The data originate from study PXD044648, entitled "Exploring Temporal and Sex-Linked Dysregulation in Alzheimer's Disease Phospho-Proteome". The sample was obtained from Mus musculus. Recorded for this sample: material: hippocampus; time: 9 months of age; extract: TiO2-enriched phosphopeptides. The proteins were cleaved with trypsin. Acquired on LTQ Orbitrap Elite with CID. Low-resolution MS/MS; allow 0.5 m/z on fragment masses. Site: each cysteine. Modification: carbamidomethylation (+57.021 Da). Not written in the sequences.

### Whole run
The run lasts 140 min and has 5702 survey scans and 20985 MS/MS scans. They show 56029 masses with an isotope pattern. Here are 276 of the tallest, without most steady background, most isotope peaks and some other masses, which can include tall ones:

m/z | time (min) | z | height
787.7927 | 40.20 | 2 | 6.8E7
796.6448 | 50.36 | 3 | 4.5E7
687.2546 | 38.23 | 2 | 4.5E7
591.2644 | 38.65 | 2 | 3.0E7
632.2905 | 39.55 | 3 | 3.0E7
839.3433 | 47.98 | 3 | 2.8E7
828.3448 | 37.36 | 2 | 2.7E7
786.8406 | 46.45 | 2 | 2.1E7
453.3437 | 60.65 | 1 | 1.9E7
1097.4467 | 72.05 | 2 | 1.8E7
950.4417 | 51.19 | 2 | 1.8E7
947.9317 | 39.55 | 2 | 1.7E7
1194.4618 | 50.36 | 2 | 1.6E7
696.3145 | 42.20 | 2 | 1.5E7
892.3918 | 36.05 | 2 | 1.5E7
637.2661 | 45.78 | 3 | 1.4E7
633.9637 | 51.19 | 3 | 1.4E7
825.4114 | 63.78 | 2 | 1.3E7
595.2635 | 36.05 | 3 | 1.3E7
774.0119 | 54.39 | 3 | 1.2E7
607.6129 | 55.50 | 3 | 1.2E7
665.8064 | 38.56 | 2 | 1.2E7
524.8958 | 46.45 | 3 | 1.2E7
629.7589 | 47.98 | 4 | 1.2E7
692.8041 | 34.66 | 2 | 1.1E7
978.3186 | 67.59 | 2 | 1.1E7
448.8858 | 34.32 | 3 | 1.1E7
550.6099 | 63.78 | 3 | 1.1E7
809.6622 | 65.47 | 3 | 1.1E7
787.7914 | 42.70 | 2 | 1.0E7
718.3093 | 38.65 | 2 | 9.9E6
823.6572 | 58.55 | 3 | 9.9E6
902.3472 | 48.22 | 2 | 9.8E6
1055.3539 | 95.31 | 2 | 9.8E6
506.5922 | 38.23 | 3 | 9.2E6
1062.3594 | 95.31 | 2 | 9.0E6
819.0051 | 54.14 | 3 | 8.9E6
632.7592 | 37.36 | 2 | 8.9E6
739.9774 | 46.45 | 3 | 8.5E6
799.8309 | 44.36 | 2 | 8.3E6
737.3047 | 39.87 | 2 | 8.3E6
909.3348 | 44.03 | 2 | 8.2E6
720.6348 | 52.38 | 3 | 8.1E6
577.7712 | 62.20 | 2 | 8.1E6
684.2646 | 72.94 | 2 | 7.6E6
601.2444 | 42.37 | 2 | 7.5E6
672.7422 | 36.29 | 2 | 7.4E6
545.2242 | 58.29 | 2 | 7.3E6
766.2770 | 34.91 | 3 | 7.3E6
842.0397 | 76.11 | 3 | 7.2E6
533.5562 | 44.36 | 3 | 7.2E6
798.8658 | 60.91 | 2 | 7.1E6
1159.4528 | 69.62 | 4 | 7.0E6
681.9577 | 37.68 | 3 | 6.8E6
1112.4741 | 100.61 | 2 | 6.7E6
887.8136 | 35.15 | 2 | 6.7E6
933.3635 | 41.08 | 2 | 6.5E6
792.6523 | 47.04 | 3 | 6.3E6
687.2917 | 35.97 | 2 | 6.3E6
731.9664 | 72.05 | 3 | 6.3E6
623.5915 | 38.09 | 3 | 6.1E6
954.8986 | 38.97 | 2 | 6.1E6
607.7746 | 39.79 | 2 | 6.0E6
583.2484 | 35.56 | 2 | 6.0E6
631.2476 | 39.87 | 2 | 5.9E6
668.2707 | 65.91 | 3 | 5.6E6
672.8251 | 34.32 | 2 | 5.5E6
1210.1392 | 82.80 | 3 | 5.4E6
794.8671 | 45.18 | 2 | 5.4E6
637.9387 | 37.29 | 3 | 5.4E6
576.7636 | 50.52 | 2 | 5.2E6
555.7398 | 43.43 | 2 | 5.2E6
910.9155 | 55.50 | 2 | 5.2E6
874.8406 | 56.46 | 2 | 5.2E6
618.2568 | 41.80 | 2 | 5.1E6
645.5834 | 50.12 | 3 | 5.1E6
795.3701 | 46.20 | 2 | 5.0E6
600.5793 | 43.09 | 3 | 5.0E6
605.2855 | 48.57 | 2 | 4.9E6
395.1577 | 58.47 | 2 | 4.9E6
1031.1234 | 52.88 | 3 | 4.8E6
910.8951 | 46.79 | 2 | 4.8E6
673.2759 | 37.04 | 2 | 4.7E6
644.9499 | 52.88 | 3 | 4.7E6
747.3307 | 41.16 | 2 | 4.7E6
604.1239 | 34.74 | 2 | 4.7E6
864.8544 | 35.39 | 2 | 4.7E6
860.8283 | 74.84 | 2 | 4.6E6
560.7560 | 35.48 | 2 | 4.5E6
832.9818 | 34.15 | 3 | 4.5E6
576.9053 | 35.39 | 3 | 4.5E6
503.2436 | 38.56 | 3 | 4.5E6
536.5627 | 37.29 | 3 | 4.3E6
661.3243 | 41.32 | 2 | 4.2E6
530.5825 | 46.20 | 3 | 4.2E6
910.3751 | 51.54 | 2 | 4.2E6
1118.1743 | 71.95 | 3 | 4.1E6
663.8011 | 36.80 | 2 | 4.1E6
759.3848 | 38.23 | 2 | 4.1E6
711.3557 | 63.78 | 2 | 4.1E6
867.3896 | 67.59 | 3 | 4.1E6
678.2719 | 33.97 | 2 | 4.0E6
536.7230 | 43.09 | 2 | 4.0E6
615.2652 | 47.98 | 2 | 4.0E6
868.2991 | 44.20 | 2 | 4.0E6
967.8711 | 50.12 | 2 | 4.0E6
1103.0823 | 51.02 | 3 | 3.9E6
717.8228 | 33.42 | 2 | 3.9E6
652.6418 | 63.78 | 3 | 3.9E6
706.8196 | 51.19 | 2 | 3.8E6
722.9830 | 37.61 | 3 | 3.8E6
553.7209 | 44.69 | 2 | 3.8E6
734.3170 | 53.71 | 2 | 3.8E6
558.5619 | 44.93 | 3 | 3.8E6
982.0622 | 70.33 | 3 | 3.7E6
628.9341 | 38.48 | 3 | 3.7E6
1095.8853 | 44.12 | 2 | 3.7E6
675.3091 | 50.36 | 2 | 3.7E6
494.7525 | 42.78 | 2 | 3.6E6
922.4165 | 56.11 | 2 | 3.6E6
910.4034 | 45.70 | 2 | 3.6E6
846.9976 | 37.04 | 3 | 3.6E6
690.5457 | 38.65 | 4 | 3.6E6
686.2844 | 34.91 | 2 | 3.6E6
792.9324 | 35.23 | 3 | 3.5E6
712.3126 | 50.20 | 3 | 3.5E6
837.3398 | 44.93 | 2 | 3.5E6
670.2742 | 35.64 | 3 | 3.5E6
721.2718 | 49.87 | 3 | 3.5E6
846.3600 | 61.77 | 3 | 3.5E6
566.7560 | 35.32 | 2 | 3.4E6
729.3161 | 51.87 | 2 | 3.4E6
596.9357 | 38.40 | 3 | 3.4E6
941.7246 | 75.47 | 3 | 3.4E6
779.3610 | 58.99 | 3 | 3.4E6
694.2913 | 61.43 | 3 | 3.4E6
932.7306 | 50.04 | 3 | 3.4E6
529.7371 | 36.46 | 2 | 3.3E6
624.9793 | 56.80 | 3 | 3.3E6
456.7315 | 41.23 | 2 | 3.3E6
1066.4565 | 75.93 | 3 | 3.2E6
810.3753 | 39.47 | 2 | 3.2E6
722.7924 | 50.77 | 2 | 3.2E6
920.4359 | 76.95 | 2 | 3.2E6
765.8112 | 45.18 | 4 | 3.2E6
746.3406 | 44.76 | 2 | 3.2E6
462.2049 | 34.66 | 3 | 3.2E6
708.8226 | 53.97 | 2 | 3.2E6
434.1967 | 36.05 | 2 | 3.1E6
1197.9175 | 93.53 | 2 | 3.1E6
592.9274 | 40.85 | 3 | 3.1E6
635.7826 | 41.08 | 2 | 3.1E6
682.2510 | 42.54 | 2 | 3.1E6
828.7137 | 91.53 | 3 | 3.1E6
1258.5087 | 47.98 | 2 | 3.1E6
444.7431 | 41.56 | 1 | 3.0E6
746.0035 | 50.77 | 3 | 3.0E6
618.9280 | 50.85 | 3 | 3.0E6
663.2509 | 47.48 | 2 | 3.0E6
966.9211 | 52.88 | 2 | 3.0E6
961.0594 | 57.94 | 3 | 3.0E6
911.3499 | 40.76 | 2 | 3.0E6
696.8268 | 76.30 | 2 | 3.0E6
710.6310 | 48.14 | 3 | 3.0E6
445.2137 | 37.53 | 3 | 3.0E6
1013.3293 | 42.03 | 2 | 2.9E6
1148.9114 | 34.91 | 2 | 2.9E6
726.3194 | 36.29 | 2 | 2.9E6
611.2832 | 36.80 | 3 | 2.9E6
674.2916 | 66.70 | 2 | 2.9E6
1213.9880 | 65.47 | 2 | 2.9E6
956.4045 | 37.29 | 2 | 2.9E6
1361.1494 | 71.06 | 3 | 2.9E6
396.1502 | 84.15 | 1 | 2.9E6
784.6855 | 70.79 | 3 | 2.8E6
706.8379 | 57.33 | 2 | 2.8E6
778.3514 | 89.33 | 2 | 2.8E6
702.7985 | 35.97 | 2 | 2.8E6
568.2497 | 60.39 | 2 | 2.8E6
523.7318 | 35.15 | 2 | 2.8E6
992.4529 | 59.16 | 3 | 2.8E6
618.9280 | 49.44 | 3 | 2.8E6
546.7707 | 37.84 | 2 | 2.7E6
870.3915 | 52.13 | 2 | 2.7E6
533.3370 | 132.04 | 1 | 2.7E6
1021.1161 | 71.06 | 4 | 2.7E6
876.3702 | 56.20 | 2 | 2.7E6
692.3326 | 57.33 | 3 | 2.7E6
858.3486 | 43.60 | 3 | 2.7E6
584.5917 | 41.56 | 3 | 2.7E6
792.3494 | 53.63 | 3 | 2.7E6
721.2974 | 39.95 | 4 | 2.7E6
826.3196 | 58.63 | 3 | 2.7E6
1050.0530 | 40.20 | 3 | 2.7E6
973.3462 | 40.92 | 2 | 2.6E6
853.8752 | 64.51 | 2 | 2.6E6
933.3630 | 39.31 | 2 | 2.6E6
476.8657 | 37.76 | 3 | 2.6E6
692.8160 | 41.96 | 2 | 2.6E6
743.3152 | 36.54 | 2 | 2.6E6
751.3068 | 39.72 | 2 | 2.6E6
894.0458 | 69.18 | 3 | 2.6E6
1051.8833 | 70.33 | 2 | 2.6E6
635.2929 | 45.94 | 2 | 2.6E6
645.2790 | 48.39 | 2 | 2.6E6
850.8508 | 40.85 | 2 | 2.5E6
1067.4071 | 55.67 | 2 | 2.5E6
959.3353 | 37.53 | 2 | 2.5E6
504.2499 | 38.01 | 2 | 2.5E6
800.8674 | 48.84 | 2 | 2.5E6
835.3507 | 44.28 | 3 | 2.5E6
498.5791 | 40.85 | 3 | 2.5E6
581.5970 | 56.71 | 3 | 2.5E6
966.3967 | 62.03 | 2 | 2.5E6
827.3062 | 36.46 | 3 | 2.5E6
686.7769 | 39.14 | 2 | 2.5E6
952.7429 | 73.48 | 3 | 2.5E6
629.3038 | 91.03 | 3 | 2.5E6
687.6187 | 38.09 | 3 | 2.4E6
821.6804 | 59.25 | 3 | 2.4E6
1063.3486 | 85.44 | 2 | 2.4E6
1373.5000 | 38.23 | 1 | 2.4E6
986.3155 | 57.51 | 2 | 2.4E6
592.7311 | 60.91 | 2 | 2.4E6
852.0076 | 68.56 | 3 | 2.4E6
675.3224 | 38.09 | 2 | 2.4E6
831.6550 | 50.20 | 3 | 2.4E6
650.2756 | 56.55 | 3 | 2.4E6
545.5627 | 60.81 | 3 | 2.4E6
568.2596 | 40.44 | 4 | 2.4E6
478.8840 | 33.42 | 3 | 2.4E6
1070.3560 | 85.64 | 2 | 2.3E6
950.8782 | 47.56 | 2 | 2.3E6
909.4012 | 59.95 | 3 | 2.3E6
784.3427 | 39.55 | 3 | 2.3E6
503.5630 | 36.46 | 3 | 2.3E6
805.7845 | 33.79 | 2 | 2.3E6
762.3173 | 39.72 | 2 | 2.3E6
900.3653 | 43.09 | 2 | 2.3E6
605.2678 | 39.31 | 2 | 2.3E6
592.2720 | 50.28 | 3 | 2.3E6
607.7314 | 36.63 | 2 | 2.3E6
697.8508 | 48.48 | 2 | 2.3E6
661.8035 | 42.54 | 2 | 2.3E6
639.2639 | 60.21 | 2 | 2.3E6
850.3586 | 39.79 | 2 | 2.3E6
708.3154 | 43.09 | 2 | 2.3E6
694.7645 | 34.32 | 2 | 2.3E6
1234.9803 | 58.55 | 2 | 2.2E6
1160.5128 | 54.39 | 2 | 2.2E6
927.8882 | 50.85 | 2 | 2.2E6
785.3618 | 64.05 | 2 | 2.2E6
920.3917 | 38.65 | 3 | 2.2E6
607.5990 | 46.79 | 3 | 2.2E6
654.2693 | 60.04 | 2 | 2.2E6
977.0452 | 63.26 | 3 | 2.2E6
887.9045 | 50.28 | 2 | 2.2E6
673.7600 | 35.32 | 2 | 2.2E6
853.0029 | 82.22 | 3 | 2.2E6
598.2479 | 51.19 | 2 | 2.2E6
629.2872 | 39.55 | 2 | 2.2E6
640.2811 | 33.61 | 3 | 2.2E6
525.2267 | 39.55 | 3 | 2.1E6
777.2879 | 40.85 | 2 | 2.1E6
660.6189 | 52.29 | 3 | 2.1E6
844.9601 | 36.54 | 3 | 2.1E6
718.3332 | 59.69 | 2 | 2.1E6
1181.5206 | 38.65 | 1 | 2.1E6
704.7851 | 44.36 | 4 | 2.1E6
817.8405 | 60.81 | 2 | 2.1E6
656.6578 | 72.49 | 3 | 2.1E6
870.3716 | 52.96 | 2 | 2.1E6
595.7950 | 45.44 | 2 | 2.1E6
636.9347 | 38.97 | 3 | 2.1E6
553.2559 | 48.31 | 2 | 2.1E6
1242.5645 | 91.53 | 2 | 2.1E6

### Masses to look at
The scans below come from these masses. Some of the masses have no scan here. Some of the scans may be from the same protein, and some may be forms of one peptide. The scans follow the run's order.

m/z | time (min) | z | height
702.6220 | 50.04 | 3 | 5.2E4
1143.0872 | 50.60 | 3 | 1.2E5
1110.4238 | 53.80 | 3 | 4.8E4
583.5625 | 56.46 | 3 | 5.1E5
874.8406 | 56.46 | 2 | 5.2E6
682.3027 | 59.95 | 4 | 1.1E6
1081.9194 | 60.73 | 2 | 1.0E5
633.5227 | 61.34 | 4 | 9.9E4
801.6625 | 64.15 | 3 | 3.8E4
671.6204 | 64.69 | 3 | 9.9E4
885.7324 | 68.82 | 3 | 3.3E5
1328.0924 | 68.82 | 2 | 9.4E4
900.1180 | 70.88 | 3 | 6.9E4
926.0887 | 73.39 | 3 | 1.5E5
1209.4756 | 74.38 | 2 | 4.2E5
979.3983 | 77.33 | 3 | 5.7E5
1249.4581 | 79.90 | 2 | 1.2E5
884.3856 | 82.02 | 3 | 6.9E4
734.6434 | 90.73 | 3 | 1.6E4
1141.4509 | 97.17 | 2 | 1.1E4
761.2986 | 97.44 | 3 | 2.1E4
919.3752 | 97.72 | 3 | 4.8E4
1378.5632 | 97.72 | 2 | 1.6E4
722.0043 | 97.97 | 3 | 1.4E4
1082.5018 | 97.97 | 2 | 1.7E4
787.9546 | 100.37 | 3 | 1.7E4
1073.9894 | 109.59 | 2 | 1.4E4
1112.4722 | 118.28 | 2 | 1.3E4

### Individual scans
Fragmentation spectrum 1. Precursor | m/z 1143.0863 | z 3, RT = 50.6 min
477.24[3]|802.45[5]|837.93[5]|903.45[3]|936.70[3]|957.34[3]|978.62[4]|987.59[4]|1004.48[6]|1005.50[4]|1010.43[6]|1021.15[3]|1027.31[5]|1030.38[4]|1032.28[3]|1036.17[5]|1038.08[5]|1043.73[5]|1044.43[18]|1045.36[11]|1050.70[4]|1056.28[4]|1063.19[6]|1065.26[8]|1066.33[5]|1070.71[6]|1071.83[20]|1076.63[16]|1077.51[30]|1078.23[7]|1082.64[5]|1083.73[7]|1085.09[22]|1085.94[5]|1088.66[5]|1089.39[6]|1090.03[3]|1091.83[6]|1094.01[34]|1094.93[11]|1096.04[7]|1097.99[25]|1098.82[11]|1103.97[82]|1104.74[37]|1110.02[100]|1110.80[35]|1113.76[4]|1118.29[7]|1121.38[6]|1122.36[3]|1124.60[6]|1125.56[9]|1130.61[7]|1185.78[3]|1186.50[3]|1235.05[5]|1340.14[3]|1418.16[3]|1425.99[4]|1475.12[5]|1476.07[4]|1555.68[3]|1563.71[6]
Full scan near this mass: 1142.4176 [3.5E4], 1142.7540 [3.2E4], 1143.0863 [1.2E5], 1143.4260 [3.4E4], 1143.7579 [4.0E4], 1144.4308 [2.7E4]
Peptide matches: {"TPTPLM[Oxidation]ANDSTET[Phospho]S[Phospho]EAGEEEEDHEGDSENK via the M+2 peak": "55%", "TPTPLM[Oxidation]ANDS[Phospho]TETS[Phospho]EAGEEEEDHEGDSENK via the M+2 peak": "15%", "TPTPLM[Oxidation]ANDST[Phospho]ETS[Phospho]EAGEEEEDHEGDSENK via the M+2 peak": "10%"}
Peak labels (first sequence):
mz,ion
477.24,y4
1030.38,y9
837.93,y15^2
1235.05,y21^2
1563.71,y27^2
957.34,b9
1044.43,b10
1475.12,b26^2
1085.09,b20-H3PO4^2
1340.14,b24-H3PO4^2
1425.99,b26-H3PO4^2
1076.63,y18^2 or y28^3
1110.02,precursor-H3PO4^3
1045.36,b10 isotope

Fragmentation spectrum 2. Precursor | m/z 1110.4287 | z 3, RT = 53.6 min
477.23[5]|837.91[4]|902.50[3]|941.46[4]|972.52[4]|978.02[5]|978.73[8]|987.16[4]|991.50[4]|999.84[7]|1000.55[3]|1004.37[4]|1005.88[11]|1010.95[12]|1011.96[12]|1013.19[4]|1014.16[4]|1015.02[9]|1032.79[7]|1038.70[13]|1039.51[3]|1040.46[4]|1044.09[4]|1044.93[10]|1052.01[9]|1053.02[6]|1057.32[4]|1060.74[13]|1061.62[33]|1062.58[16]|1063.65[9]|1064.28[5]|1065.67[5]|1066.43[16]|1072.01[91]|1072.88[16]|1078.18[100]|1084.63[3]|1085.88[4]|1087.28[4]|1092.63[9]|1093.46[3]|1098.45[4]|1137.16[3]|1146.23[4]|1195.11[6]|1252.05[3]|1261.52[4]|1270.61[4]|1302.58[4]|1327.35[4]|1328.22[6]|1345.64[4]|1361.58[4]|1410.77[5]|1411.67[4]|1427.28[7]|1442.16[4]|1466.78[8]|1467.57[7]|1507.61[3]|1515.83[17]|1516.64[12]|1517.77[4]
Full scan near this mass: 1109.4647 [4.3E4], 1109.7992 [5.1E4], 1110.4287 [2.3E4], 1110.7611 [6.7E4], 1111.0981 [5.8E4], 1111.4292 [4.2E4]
Peptide matches: {"TPTPLMANDSTETS[Phospho]EAGEEEEDHEGDSENK": "35%", "TPTPLMANDSTET[Phospho]SEAGEEEEDHEGDSENK": "25%", "TPTPLMANDS[Phospho]TETSEAGEEEEDHEGDSENK": "20%", "TPTPLMANDST[Phospho]ETSEAGEEEEDHEGDSENK": "5%"}
Peak labels (first sequence):
mz,ion
477.23,y4
837.91,y15^2
902.50,y16^2
1195.11,y21^2
1410.77,y25^2
978.73,y26^3
1515.83,y27^2
1010.95,y27^3
941.46,b9
1085.88,b20^2
1427.28,b26^2
1052.01,y19-H3PO4^2
1146.23,y21-H3PO4^2
1361.58,y25-H3PO4^2
1078.18,precursor-H3PO4^3

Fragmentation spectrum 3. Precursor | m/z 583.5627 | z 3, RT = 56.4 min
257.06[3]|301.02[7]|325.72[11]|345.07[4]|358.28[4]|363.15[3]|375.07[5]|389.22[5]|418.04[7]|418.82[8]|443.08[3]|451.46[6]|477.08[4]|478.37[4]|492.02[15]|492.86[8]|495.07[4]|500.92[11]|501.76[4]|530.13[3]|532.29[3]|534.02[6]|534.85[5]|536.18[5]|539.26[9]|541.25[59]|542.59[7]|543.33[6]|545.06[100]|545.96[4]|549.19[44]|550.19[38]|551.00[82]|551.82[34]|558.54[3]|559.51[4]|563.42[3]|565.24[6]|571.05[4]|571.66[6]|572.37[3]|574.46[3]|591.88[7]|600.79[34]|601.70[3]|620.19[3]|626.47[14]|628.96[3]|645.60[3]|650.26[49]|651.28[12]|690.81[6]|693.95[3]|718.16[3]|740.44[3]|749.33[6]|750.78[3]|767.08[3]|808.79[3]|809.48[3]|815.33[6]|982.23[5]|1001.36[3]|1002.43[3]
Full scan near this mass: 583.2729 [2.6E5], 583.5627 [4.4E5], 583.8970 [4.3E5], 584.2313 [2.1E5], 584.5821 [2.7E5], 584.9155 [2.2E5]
Peptide matches: {"S[Phospho]PPCEDFSVTGESEK": "90%", "SPPCEDFS[Phospho]VTGESEK": "5%"}
Peak labels (first sequence):
mz,ion
363.15,y3
549.19,y5
650.26,y6
325.72,y6^2
749.33,y7
418.82,y8^2
500.92,b8^2
600.79,b10^2
815.33,b7-H3PO4
982.23,b8-H2O
1001.36,b9-H3PO4
551.00,precursor-H3PO4^3
651.28,y6 isotope
1002.43,b9-H3PO4 isotope

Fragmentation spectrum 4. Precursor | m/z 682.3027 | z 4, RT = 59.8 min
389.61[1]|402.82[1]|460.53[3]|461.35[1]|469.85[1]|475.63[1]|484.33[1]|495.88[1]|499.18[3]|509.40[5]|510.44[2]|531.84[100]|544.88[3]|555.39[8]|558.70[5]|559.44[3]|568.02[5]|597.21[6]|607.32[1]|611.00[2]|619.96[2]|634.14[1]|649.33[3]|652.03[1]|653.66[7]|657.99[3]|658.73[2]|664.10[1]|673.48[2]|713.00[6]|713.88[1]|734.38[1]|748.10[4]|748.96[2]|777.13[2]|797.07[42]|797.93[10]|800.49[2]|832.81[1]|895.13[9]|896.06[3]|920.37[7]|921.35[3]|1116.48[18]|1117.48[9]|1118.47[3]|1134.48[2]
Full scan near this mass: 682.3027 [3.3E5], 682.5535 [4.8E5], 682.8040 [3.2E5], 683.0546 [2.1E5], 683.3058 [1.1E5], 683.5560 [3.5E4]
Peptide matches: {"ETS[Phospho]PTRGEPVPAWEGKS[Phospho]PEQEVR": "70%", "ETSPT[Phospho]RGEPVPAWEGKS[Phospho]PEQEVR": "10%", "ET[Phospho]SPTRGEPVPAWEGKS[Phospho]PEQEVR": "10%"}
Peak labels (first sequence):
mz,ion
555.39,y9^2
619.96,y10^2
713.00,y11^2
797.07,y13^2
531.84,y13^3
895.13,y15^2
920.37,b8-H2O
1116.48,y19^2 or b10-H2O

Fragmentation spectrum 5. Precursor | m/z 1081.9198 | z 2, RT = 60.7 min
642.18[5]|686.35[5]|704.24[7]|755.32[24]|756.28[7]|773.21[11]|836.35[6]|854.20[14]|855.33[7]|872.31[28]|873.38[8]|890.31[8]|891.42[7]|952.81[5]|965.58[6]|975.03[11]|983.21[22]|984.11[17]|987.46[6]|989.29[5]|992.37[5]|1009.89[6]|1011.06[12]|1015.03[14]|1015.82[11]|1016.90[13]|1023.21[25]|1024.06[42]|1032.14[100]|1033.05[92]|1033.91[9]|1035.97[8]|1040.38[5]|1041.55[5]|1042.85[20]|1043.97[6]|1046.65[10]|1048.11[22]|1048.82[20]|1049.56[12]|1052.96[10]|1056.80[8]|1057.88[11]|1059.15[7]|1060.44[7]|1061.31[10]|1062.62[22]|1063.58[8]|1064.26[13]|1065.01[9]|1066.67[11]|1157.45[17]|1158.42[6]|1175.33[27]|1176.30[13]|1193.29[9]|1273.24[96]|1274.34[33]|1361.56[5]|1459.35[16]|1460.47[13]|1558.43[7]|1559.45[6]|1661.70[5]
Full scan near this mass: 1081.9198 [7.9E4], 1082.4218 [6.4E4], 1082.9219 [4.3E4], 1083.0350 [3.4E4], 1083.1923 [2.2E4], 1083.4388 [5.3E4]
Peptide matches: {"TSSESIVSVPAS[Phospho]S[Phospho]TSGS[Phospho]PSR": "15%", "TSSESIVSVPAS[Phospho]STS[Phospho]GS[Phospho]PSR": "15%", "TSSESIVSVPAS[Phospho]STSGS[Phospho]PS[Phospho]R": "10%", "TSSESIVSVPASS[Phospho]TS[Phospho]GS[Phospho]PSR": "10%"}
Peak labels (first sequence):
mz,ion
1273.24,y11
1459.35,y13
1558.43,y14
836.35,y15^2
704.24,b7
890.31,b9
987.46,b10
1175.33,y11-H3PO4
1361.56,y13-H3PO4
686.35,b7-H2O
773.21,b8-H2O
872.31,b9-H2O
1040.38,b11-H2O
873.38,b9-H2O isotope
1559.45,y14 isotope

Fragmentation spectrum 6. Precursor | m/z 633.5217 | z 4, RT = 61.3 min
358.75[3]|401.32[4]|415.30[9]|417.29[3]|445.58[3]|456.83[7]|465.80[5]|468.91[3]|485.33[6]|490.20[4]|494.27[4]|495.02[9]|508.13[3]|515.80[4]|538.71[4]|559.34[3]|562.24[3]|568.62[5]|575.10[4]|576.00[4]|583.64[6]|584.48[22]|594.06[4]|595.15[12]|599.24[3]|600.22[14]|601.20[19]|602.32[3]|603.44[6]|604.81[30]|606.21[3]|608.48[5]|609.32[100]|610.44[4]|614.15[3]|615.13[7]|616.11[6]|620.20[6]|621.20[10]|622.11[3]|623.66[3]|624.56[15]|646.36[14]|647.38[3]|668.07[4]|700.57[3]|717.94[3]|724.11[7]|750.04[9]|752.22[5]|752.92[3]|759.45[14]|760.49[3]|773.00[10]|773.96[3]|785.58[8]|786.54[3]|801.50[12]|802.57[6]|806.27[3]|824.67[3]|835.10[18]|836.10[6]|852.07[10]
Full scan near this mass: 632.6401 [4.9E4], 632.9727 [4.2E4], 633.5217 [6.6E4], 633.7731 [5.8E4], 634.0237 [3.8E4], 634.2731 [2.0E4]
Peptide matches: {"KHS[Phospho]PGEITGPGGHFMTSDSS[Phospho]LTK": "35%", "KHS[Phospho]PGEITGPGGHFMTSDS[Phospho]SLTK": "30%", "KHS[Phospho]PGEITGPGGHFMTSDSSLT[Phospho]K": "15%", "KHS[Phospho]PGEITGPGGHFMTS[Phospho]DSSLTK": "10%"}
Peak labels (first sequence):
mz,ion
773.00,y14^2
801.50,y15^2
852.07,y16^2
495.02,b14^3
600.22,b12^2 or y17-H2O^3
609.32,precursor-H3PO4^4

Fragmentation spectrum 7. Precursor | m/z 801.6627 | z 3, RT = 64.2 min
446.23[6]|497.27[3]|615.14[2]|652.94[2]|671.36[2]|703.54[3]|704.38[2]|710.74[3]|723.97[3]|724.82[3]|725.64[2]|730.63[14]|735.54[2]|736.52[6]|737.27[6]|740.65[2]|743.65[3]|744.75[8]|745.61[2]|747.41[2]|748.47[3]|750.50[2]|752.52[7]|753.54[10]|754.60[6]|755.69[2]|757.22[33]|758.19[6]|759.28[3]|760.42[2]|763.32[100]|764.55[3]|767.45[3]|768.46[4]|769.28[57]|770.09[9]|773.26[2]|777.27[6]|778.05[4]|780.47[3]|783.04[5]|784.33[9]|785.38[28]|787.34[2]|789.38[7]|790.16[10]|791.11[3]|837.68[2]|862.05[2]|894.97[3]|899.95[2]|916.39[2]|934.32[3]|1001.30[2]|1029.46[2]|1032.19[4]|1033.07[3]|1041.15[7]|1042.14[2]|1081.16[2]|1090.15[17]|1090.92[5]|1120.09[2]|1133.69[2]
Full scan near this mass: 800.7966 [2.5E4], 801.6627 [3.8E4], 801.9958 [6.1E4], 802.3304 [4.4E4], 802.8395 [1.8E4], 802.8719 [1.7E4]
Peptide matches: {"HS[Phospho]PGEITGPGGHFMTSDSS[Phospho]LTK": "25%", "HS[Phospho]PGEITGPGGHFMTSDS[Phospho]SLTK": "25%"}
Peak labels (first sequence):
mz,ion
784.33,b7-H2O
744.75,b15-H3PO4^2
1029.46,b20-H3PO4^2
769.28,precursor-H3PO4^3

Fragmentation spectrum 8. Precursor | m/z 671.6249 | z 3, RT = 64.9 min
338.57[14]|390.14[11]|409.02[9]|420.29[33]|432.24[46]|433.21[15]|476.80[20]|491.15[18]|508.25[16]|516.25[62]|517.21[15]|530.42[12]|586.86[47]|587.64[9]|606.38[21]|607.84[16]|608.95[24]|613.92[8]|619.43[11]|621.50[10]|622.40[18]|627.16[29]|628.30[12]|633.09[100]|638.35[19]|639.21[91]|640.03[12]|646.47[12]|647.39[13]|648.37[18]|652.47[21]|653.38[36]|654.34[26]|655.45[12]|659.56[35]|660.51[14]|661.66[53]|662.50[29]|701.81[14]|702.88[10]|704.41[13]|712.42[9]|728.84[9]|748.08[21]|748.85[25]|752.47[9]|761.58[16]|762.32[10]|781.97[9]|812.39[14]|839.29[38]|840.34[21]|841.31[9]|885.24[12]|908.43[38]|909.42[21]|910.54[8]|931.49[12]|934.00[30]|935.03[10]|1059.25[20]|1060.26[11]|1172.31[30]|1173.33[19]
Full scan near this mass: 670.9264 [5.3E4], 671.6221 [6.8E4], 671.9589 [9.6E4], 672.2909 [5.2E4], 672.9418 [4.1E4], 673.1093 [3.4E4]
Peptide matches: {"EPNSENVDIS[Phospho]SGGGVTGWK": "65%", "EPNSENVDISS[Phospho]GGGVTGWK": "30%"}
Peak labels (first sequence):
mz,ion
390.14,y3
491.15,y4
647.39,y6
704.41,y7
508.25,y10^2
622.40,y12^2
728.84,y14^2
712.42,b14^2
812.39,b16^2
606.38,b12-H3PO4^2
639.21,precursor-H3PO4^3

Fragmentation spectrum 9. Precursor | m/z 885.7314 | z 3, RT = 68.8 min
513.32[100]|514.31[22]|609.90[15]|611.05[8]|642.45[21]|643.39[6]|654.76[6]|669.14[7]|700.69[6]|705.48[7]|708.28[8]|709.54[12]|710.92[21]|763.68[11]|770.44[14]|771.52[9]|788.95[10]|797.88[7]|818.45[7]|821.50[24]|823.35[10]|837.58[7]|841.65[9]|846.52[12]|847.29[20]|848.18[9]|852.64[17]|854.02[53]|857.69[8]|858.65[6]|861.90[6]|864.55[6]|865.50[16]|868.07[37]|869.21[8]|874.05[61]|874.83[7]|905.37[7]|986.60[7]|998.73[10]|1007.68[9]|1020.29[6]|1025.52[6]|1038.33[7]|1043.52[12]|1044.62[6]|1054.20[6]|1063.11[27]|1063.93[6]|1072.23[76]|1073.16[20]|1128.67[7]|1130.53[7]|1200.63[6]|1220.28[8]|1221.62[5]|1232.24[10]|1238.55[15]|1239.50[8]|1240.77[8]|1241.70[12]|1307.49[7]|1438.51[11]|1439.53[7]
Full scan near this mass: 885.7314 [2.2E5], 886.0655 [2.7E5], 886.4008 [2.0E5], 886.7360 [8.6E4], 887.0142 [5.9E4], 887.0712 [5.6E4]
Peptide matches: {"TNS[Phospho]PDLDSQSLSLSSGTDQEPLQR": "90%", "T[Phospho]NSPDLDSQSLSLSSGTDQEPLQR": "5%"}
Peak labels (first sequence):
mz,ion
513.32,y4
642.45,y5
770.44,y6
986.60,y8
1043.52,y9
1130.53,y10
709.54,y13^2
708.28,b6
823.35,b7
1038.33,b9
1238.55,b11
1438.51,b13
763.68,b14^2
1007.68,b19^2
1072.23,b20^2
1025.52,y9-H2O
1200.63,y11-NH3
864.55,y16-H2O^2
1307.49,b12-H2O
710.92,b13-H2O^2
797.88,b15-H2O^2
998.73,b19-H2O^2
1063.11,b20-H2O^2
1232.24,b23-H2O^2
514.31,y4 isotope
643.39,y5 isotope
771.52,y6 isotope
1044.62,y9 isotope
1239.50,b11 isotope
1439.53,b13 isotope

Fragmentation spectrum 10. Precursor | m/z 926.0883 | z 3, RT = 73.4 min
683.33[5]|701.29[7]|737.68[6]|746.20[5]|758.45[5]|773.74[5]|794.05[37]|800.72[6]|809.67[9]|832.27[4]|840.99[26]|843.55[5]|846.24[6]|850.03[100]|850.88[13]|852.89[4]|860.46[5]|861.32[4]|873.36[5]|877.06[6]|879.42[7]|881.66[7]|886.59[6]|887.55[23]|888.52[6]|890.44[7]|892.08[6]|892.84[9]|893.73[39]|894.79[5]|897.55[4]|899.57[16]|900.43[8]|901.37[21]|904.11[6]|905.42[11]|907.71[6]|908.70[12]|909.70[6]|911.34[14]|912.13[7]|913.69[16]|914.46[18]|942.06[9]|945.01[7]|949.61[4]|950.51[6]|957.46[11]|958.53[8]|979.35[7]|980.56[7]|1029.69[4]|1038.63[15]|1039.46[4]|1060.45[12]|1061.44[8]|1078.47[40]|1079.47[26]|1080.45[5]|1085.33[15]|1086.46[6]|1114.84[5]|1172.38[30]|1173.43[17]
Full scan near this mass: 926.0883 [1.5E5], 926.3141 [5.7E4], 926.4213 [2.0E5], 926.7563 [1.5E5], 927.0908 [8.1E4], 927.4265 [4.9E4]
Peptide matches: {"TEATQGLDYVPSAGTISPTS[Phospho]SLEEDK": "40%", "TEATQGLDYVPSAGTISPTSS[Phospho]LEEDK": "25%", "TEATQGLDYVPSAGTIS[Phospho]PTSSLEEDK": "15%", "TEATQGLDYVPSAGTISPT[Phospho]SSLEEDK": "5%"}
Peak labels (first sequence):
mz,ion
1085.33,y9
1172.38,y10
850.03,y16^2
899.57,y17^2
1038.63,y19^2
701.29,b7
979.35,b9
1078.47,b10
840.99,y16-H2O^2
1060.45,b10-H2O
794.05,b16-H2O^2
893.73,precursor-H3PO4^3
1079.47,b10 isotope
1086.46,y9 isotope
1173.43,y10 isotope

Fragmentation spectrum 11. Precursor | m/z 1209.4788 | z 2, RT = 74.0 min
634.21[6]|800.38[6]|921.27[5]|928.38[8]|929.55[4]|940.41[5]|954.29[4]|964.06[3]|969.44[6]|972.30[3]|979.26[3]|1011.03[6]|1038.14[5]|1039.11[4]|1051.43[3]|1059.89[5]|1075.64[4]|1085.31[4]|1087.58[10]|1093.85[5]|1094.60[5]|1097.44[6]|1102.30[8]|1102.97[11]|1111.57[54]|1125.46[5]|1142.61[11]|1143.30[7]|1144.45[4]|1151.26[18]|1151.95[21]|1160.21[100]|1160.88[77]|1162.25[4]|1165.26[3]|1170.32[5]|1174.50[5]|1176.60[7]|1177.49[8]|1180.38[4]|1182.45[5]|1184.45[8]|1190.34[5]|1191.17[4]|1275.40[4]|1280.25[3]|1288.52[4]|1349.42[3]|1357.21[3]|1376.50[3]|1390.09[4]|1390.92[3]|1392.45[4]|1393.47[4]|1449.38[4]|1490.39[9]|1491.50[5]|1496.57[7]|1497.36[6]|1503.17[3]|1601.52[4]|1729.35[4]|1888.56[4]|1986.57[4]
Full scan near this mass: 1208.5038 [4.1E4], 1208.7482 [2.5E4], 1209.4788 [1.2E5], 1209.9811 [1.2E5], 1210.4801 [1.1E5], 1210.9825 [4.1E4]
Peptide matches: {"VAELEEEQSQGS[Phospho]SS[Phospho]YSDWVK": "25%", "VAELEEEQSQGS[Phospho]S[Phospho]SYSDWVK": "20%", "VAELEEEQS[Phospho]QGSSS[Phospho]YSDWVK": "10%", "VAELEEEQSQGS[Phospho]SSYS[Phospho]DWVK": "10%"}
Peak labels (first sequence):
mz,ion
634.21,y5
1051.43,y8
1275.40,y10
1490.39,y12
1059.89,y17^2
800.38,b7
928.38,b8
1143.30,b10
1986.57,b17
1177.49,y10-H3PO4
1392.45,y12-H3PO4
1601.52,y13-NH3
954.29,y16-H3PO4^2
1125.46,b10-H2O
1182.45,b11-H2O
1349.42,b12-H2O
1888.56,b17-H3PO4
1151.26,y19-H2O^2 or y19-NH3^2
1160.21,precursor-H3PO4^2
929.55,b8 isotope
1144.45,b10 isotope
1393.47,y12-H3PO4 isotope
1491.50,y12 isotope

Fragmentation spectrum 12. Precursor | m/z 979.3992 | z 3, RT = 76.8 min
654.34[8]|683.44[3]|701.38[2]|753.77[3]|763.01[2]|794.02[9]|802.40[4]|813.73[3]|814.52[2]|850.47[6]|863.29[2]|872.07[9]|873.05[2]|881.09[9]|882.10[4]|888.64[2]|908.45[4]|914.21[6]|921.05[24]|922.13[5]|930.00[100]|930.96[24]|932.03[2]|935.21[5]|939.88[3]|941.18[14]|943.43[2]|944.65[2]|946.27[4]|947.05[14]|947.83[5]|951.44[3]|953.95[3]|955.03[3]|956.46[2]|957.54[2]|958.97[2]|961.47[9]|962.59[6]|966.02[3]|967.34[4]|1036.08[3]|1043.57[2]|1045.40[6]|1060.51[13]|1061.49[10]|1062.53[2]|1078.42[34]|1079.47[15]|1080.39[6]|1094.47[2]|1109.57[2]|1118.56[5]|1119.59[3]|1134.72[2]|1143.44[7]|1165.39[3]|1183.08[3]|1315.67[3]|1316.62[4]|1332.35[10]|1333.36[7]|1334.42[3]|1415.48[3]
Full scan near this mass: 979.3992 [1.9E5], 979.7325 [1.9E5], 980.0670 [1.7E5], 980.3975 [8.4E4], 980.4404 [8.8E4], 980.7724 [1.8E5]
Peptide matches: {"TEATQGLDYVPSAGTIS[Phospho]PTS[Phospho]S[Phospho]LEEDK": "55%", "TEATQGLDYVPSAGTIS[Phospho]PT[Phospho]SS[Phospho]LEEDK": "10%", "TEATQGLDYVPSAGTIS[Phospho]PT[Phospho]S[Phospho]SLEEDK": "10%"}
Peak labels (first sequence):
mz,ion
967.34,y7
1165.39,y9
1332.35,y10
802.40,y13^2
930.00,y16^2
1118.56,y19^2
701.38,b7
1078.42,b10
921.05,y16-H2O^2
961.47,b9-H2O
794.02,b16-H2O^2 or y13-NH3^2
881.09,y15^2 or y16-H3PO4^2
947.05,precursor-H3PO4^3
962.59,b9-H2O isotope
1079.47,b10 isotope
1333.36,y10 isotope

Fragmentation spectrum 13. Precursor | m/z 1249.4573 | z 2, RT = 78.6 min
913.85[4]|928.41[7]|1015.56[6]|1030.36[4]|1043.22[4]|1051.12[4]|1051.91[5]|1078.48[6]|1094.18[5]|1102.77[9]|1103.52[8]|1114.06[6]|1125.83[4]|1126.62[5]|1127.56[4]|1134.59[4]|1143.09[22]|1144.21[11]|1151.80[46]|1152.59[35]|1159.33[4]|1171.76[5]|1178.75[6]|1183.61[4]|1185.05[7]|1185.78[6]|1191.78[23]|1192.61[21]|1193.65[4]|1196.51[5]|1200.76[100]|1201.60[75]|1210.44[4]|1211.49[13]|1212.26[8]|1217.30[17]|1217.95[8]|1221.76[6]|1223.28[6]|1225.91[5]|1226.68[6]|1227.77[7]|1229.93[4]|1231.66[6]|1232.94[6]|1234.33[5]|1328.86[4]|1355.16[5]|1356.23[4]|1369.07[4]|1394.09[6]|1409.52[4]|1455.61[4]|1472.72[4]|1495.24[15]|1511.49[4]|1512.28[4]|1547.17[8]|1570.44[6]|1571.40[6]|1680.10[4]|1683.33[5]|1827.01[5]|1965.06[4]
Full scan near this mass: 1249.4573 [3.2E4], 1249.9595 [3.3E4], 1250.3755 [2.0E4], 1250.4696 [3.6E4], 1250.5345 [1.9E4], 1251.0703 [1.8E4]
Peptide matches: {"VAELEEEQSQGSS[Phospho]S[Phospho]YS[Phospho]DWVK": "20%", "VAELEEEQSQGS[Phospho]SS[Phospho]YS[Phospho]DWVK": "10%", "VAELEEEQSQGS[Phospho]S[Phospho]SYS[Phospho]DWVK": "10%", "VAELEEEQSQGSS[Phospho]SY[Phospho]S[Phospho]DWVK": "10%"}
Peak labels (first sequence):
mz,ion
1211.49,y8
1570.44,y12
928.41,b8
1015.56,b9
1472.72,y12-H3PO4
1126.62,b10-NH3
1183.61,b11-NH3
1200.76,precursor-H3PO4^2
1571.40,y12 isotope

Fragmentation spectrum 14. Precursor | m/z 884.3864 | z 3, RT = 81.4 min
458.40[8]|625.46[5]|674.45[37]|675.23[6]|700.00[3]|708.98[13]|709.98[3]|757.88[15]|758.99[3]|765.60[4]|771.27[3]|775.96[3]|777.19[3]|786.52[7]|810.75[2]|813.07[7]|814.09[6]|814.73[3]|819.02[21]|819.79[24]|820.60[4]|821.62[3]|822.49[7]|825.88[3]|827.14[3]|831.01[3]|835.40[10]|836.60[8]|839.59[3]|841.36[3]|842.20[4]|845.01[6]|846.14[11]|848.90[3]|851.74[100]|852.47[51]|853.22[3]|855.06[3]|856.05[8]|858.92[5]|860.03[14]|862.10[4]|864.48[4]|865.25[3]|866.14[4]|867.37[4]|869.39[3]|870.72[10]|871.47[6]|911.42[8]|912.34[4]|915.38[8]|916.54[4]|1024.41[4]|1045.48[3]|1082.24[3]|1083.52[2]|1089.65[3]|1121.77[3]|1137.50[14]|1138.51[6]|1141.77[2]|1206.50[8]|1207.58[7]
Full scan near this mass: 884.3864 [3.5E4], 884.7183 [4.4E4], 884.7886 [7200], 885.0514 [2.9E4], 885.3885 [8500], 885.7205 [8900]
Peptide matches: {"LTRS[Phospho]PFEIIS[Phospho]PPAS[Phospho]PPEMTGQR": "75%", "LT[Phospho]RSPFEIIS[Phospho]PPAS[Phospho]PPEMTGQR": "10%"}
Peak labels (first sequence):
mz,ion
915.38,y8
458.40,y8^2
674.45,y12^2
757.88,y13^2
870.72,y15^2
911.42,b7
1024.41,b8
1137.50,b9
708.98,y13-H3PO4^2
1206.50,b10-H3PO4
819.79,b14-H3PO4^2
860.03,b14-H2O^2
851.74,precursor-H3PO4^3
912.34,b7 isotope
916.54,y8 isotope
1138.51,b9 isotope
1207.58,b10-H3PO4 isotope

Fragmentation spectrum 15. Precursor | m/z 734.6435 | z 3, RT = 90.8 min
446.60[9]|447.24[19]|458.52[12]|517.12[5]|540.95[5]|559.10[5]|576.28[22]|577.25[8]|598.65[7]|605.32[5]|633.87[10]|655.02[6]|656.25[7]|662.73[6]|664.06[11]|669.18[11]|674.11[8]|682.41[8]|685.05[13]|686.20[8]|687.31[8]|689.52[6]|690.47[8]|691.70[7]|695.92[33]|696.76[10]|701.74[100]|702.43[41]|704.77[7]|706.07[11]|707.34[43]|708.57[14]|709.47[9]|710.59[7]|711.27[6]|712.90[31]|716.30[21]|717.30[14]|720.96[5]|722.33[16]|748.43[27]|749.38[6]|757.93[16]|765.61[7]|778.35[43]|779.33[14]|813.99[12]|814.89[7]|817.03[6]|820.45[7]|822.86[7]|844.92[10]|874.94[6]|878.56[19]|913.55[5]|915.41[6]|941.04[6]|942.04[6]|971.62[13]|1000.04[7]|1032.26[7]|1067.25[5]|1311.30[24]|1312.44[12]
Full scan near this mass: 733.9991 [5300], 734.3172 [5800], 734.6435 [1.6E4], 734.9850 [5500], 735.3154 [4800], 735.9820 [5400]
Peptide matches: {"S[Phospho]PESLSSPAMEDLAMEWGGK": "30%", "SPESLSS[Phospho]PAMEDLAMEWGGK": "30%", "SPESLS[Phospho]SPAMEDLAMEWGGK": "20%", "SPES[Phospho]LSSPAMEDLAMEWGGK": "5%"}
Peak labels (first sequence):
mz,ion
447.24,y4
576.28,y5
707.34,y6
778.35,y7
633.87,y11^2
669.18,y12^2
598.65,b11^2
656.25,b12^2
712.90,b13^2
748.43,b14^2
813.99,b15^2
878.56,b16^2
971.62,b17^2
1000.04,b18^2
664.06,b13-H3PO4^2
701.74,precursor-H3PO4^3
577.25,y5 isotope
779.33,y7 isotope

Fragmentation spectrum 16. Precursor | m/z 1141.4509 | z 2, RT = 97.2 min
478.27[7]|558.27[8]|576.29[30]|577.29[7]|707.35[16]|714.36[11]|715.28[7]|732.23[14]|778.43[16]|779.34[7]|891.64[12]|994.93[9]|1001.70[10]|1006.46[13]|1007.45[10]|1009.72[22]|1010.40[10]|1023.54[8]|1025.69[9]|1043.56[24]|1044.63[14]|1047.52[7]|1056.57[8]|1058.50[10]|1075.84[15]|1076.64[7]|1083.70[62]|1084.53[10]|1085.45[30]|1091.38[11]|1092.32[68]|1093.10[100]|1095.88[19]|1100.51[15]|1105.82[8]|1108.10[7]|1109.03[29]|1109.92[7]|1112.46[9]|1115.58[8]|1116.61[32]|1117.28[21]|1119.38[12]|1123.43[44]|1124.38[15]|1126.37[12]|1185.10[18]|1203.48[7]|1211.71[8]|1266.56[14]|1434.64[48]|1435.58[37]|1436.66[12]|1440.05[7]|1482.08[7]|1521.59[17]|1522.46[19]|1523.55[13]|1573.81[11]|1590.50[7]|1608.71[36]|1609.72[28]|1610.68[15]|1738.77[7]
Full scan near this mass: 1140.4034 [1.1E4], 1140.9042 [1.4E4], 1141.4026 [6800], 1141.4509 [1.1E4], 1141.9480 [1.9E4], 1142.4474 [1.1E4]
Peptide matches: {"S[Phospho]PES[Phospho]LSSPAMEDLAMEWGGK": "70%", "S[Phospho]PESLS[Phospho]SPAMEDLAMEWGGK": "10%", "S[Phospho]PESLSS[Phospho]PAMEDLAMEWGGK": "5%"}
Peak labels (first sequence):
mz,ion
576.29,y5
707.35,y6
778.43,y7
891.64,y8
1006.46,y9
1266.56,y11
1434.64,y13
1521.59,y14
1608.71,y15
1009.72,y18^2
558.27,y5-H2O
1119.38,a10
1092.32,precursor-H3PO4^2
577.29,y5 isotope
779.34,y7 isotope
1007.45,y9 isotope
1435.58,y13 isotope
1522.46,y14 isotope
1609.72,y15 isotope

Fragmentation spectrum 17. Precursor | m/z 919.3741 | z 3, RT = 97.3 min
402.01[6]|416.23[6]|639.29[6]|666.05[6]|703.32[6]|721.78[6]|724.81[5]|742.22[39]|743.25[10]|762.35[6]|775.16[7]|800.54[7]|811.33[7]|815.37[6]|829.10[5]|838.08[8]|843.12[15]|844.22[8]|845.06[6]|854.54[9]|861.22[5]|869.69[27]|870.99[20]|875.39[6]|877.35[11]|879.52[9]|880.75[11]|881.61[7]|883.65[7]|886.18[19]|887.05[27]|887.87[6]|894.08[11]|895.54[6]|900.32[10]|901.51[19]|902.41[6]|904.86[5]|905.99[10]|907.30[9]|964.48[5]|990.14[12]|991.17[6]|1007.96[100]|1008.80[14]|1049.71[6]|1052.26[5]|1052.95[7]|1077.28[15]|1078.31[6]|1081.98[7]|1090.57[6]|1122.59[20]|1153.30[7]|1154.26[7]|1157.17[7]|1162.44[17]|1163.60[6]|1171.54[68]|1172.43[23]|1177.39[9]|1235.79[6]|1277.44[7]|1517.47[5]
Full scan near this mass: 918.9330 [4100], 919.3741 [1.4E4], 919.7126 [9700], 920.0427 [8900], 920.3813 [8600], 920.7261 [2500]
Peptide matches: {"DLWPMVS[Phospho]PEDTQSLSFSEES[Phospho]PSK": "55%", "DLWPMVS[Phospho]PEDTQSLSFSEESPS[Phospho]K": "10%", "DLWPMVSPEDTQS[Phospho]LSFSEES[Phospho]PSK": "5%", "DLWPMVSPEDT[Phospho]QSLSFSEES[Phospho]PSK": "5%"}
Peak labels (first sequence):
mz,ion
843.12,y7
990.14,y8
1077.28,y9
1277.44,y11
639.29,y11^2
703.32,y12^2
1007.96,y17^2
1171.54,y20^2
742.22,b6
883.65,b15^2
762.35,y14-H3PO4^2
1162.44,y20-H2O^2
1122.59,y20-H3PO4^2 or y19^2
887.05,precursor-H3PO4^3
743.25,b6 isotope
844.22,y7 isotope
991.17,y8 isotope
1078.31,y9 isotope

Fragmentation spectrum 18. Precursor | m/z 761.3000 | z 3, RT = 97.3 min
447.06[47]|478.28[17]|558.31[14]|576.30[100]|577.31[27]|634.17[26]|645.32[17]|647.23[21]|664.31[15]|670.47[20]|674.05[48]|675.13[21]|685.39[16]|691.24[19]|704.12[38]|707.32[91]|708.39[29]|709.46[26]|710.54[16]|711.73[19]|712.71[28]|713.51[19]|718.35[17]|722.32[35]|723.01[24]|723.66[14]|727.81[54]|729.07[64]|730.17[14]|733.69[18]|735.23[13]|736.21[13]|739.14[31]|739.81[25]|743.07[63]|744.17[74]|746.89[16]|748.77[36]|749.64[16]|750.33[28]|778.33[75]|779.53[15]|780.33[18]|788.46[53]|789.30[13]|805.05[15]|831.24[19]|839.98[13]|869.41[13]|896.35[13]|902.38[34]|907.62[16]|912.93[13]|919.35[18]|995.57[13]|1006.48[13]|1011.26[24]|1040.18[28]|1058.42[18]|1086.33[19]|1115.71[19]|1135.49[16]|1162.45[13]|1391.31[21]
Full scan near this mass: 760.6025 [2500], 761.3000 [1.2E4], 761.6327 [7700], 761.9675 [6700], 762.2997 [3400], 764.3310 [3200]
Peptide matches: {"S[Phospho]PESLSS[Phospho]PAMEDLAMEWGGK": "35%", "S[Phospho]PES[Phospho]LSSPAMEDLAMEWGGK": "35%", "S[Phospho]PESLS[Phospho]SPAMEDLAMEWGGK": "15%", "SPES[Phospho]LSS[Phospho]PAMEDLAMEWGGK": "5%"}
Peak labels (first sequence):
mz,ion
447.06,y4
576.30,y5
707.32,y6
778.33,y7
1006.48,y9
1135.49,y10
634.17,y11^2
1058.42,y19^2
1391.31,b12
788.46,b14^2
1011.26,b17^2
1040.18,b18^2
558.31,y5-H2O
750.33,b7-H3PO4
647.23,b12-H3PO4^2
704.12,b13-H3PO4^2
805.05,b15-H3PO4^2
869.41,b16-H3PO4^2
729.07,precursor-H3PO4^3
577.31,y5 isotope
708.39,y6 isotope
779.53,y7 isotope

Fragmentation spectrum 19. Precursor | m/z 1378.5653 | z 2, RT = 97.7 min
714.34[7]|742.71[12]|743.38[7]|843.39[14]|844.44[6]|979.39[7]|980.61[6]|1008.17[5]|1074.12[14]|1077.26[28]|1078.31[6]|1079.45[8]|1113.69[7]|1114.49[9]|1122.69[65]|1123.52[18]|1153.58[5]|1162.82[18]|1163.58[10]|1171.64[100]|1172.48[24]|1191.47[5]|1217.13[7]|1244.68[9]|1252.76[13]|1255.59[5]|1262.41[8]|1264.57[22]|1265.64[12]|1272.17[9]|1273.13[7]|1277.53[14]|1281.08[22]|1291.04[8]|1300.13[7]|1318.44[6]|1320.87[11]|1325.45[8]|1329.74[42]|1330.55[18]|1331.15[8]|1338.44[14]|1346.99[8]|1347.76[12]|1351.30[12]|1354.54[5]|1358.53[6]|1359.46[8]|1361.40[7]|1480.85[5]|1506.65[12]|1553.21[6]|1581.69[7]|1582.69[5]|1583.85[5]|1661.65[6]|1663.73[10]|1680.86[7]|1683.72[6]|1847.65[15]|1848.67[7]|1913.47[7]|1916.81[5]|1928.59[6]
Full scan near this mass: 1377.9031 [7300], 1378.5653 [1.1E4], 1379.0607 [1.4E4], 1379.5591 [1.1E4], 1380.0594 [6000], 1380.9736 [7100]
Peptide matches: {"DLWPMVS[Phospho]PEDTQSLSFSEES[Phospho]PSK": "70%", "DLWPMVS[Phospho]PEDTQSLSFSEESPS[Phospho]K": "15%", "DLWPMVS[Phospho]PEDTQSLSFS[Phospho]EESPSK": "10%"}
Peak labels (first sequence):
mz,ion
843.39,y7
1077.26,y9
1277.53,y11
1506.65,y13
1847.65,y16
1171.64,y20^2
1264.57,y21^2
1351.30,b11
979.39,y9-H3PO4
1916.81,y17-H3PO4
1074.12,y19-H3PO4^2
1272.17,y22-H3PO4^2
1581.69,b14-H3PO4
1661.65,b14-H2O
714.34,a6
1122.69,y20-H3PO4^2 or y19^2
1329.74,precursor-H3PO4^2
844.44,y7 isotope
1078.31,y9 isotope
1582.69,b14-H3PO4 isotope
1848.67,y16 isotope

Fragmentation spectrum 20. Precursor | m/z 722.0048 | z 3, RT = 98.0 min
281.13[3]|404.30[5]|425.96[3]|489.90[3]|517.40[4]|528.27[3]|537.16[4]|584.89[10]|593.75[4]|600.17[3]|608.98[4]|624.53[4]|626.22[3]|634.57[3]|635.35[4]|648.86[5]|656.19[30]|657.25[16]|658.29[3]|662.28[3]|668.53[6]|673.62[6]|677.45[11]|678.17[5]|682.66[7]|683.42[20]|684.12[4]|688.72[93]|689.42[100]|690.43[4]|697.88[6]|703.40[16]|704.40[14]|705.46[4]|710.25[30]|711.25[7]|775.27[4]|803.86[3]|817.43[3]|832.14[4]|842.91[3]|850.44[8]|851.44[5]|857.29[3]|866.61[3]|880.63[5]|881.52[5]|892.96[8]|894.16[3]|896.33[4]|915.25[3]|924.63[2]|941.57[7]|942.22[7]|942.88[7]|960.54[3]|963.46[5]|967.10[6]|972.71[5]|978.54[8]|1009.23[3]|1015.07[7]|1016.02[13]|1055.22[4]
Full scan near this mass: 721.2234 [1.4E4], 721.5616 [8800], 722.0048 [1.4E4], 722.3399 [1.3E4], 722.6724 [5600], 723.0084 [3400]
Peptide matches: {"QLS[Phospho]PES[Phospho]LGTLQFGELSLGK": "85%", "QLS[Phospho]PESLGT[Phospho]LQFGELSLGK": "15%"}
Peak labels (first sequence):
mz,ion
404.30,y4
517.40,y5
703.40,y7
850.44,y8
978.54,y9
489.90,y9^2
635.35,b5
915.25,b7
817.43,b7-H3PO4
584.89,b10-H2O^2
689.42,precursor-H3PO4^3
851.44,y8 isotope

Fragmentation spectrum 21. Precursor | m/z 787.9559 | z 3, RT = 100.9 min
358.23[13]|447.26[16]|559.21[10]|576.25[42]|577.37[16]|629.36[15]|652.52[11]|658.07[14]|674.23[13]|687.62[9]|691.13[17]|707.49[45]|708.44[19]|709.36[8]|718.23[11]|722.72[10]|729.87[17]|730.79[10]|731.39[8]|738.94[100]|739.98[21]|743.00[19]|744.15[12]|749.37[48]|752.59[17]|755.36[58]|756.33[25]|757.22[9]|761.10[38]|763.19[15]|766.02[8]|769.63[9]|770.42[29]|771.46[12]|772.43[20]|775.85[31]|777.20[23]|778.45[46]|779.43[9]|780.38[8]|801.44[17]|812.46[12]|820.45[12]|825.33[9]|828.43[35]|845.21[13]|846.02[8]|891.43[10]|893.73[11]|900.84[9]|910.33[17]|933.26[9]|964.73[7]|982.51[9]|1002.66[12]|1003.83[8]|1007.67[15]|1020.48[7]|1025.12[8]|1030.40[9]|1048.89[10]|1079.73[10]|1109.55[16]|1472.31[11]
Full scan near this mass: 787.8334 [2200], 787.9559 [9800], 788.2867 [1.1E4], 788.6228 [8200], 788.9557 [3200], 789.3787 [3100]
Peptide matches: {"S[Phospho]PES[Phospho]LSS[Phospho]PAMEDLAMEWGGK": "65%", "S[Phospho]PESLS[Phospho]S[Phospho]PAMEDLAMEWGGK": "20%"}
Peak labels (first sequence):
mz,ion
447.26,y4
576.25,y5
707.49,y6
778.45,y7
891.43,y8
718.23,y13^2
801.44,y14^2
674.23,b5
761.10,b6
1025.12,b8
828.43,b14^2
893.73,b15^2
752.59,y14-H3PO4^2
1002.66,b17-H3PO4^2
559.21,y5-NH3 or y10-H2O^2
845.21,y15^2 or b15-H3PO4^2
755.36,precursor-H3PO4^3
577.37,y5 isotope
708.44,y6 isotope

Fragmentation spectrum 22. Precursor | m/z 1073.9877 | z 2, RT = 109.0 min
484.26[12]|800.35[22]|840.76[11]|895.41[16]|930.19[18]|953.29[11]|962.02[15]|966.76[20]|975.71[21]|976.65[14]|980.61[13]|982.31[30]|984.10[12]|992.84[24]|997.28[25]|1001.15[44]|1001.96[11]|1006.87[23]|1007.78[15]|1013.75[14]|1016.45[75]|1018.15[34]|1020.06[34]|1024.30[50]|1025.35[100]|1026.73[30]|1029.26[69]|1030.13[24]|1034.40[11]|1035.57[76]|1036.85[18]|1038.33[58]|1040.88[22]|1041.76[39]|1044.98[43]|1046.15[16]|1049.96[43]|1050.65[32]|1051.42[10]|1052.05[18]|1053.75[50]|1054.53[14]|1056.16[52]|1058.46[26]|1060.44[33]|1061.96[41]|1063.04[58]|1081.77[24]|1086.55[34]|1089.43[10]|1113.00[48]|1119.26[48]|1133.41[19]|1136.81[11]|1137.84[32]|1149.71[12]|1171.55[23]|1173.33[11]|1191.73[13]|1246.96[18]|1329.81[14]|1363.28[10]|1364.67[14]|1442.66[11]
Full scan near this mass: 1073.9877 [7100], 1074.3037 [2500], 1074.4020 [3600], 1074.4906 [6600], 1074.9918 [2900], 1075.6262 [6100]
Peptide matches: {"[Gln->pyro-Glu]-QLS[Phospho]PESLGTLQFGELS[Phospho]LGK": "80%", "[Gln->pyro-Glu]-QLSPES[Phospho]LGTLQFGELS[Phospho]LGK": "20%"}
Peak labels (first sequence):
mz,ion
484.26,y4
930.19,y8
1058.46,y9
1171.55,y10
1329.81,y12
1442.66,y13
962.02,y17^2
1089.43,b10
1364.67,b12
800.35,b7-H2O
1025.35,precursor-H3PO4^2

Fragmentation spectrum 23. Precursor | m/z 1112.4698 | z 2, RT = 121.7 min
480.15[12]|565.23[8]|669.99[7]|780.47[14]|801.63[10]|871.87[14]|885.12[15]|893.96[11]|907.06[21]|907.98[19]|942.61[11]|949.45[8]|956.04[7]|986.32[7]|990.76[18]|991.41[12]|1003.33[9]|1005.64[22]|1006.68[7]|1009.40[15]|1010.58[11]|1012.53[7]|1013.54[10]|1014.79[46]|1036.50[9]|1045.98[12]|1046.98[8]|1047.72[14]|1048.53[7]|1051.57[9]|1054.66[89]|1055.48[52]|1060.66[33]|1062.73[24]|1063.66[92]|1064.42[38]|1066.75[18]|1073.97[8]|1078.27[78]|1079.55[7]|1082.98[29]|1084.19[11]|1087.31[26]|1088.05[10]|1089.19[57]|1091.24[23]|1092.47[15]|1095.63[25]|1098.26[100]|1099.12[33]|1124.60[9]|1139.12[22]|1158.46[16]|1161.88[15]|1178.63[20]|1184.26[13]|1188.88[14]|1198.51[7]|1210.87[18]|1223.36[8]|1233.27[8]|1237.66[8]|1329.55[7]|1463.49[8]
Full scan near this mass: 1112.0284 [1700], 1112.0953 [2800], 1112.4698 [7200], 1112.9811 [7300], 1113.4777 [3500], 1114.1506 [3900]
Peptide matches: {"ELALS[Phospho]S[Phospho]PEDLTQDFEELK": "90%"}
Peak labels:
mz,ion
780.47,y6
1009.40,y8
1237.66,y10
1463.49,y12
956.04,y15^2
907.06,y15-H3PO4^2
942.61,y16-H3PO4^2
1198.51,b10-NH3
991.41,y16^2 or y8-H2O
1063.66,precursor-H3PO4^2
1010.58,y8 isotope

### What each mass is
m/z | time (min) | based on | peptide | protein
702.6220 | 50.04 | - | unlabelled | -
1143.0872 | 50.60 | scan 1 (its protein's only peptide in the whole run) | TPTPLM[Oxidation]ANDSTET[Phospho]S[Phospho]EAGEEEEDHEGDSENK via the M+2 peak (uncertain) | Vat1l, if the peptide is right (rests on one peptide)
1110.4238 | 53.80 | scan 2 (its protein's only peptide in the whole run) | TPTPLMANDSTETS[Phospho]EAGEEEEDHEGDSENK (site uncertain) | Vat1l (rests on one peptide)
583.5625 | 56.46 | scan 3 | S[Phospho]PPCEDFSVTGESEK (site uncertain) | Map1a
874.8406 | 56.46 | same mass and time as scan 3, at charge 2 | S[Phospho]PPCEDFSVTGESEK (site uncertain) | Map1a
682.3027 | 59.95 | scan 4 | ETS[Phospho]PTRGEPVPAWEGKS[Phospho]PEQEVR (site uncertain) | Map1a
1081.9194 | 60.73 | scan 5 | TSSESIVSVPAS[Phospho]S[Phospho]TSGS[Phospho]PSR (only a guess) | Ablim2 (or a close relative), if the peptide is right
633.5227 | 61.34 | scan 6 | KHS[Phospho]PGEITGPGGHFMTSDSS[Phospho]LTK (site uncertain) | Map1a
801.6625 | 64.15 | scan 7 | HS[Phospho]PGEITGPGGHFMTSDSS[Phospho]LTK (only a guess) | Map1a, if the peptide is right
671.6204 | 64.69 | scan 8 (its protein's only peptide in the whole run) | EPNSENVDIS[Phospho]SGGGVTGWK (site uncertain) | Rab10 (rests on one peptide)
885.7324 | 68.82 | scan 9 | TNS[Phospho]PDLDSQSLSLSSGTDQEPLQR (site uncertain) | Ablim2 (or a close relative)
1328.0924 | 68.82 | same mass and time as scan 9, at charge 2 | TNS[Phospho]PDLDSQSLSLSSGTDQEPLQR (site uncertain) | Ablim2 (or a close relative)
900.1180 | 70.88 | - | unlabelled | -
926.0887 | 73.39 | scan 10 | TEATQGLDYVPSAGTISPTS[Phospho]SLEEDK (site uncertain) | Map1a
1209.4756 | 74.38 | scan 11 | VAELEEEQSQGS[Phospho]SS[Phospho]YSDWVK (only a guess) | Map1a, if the peptide is right
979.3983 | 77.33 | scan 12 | TEATQGLDYVPSAGTIS[Phospho]PTS[Phospho]S[Phospho]LEEDK (uncertain) | Map1a, if the peptide is right
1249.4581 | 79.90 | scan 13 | VAELEEEQSQGSS[Phospho]S[Phospho]YS[Phospho]DWVK (only a guess) | Map1a, if the peptide is right
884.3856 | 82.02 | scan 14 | LTRS[Phospho]PFEIIS[Phospho]PPAS[Phospho]PPEMTGQR (uncertain) | Map1a, if the peptide is right
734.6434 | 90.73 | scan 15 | S[Phospho]PESLSSPAMEDLAMEWGGK (site uncertain) | Map1a
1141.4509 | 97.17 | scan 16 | S[Phospho]PES[Phospho]LSSPAMEDLAMEWGGK (site uncertain) | Map1a
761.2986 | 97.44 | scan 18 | S[Phospho]PESLSS[Phospho]PAMEDLAMEWGGK (site uncertain) | Map1a
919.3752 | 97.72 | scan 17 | DLWPMVS[Phospho]PEDTQSLSFSEES[Phospho]PSK (site uncertain) | Map1a
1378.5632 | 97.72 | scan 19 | DLWPMVS[Phospho]PEDTQSLSFSEES[Phospho]PSK (site uncertain) | Map1a
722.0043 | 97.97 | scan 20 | QLS[Phospho]PES[Phospho]LGTLQFGELSLGK (site uncertain) | Map1a
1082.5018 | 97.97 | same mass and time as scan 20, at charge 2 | QLS[Phospho]PES[Phospho]LGTLQFGELSLGK (site uncertain) | Map1a
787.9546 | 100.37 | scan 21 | S[Phospho]PES[Phospho]LSS[Phospho]PAMEDLAMEWGGK (site uncertain) | Map1a
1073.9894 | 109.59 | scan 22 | [Gln->pyro-Glu]-QLS[Phospho]PESLGTLQFGELS[Phospho]LGK (site uncertain) | Map1a
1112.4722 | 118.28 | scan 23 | ELALS[Phospho]S[Phospho]PEDLTQDFEELK | Map1a

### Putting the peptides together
- Scans 3, 4, 6, 10, 15, 16, 17, 18, 19, 20, 21, 22 and 23: 8 peptides of Microtubule-associated protein 1A (Map1a, Q9QYR6). These scans cover residues 522-539, 879-904, 908-922, 1171-1193, 1203-1221, 1287-1329 and 1632-1654 of its 2776 residues. Scans 7, 11, 12, 13 and 14 may belong here too.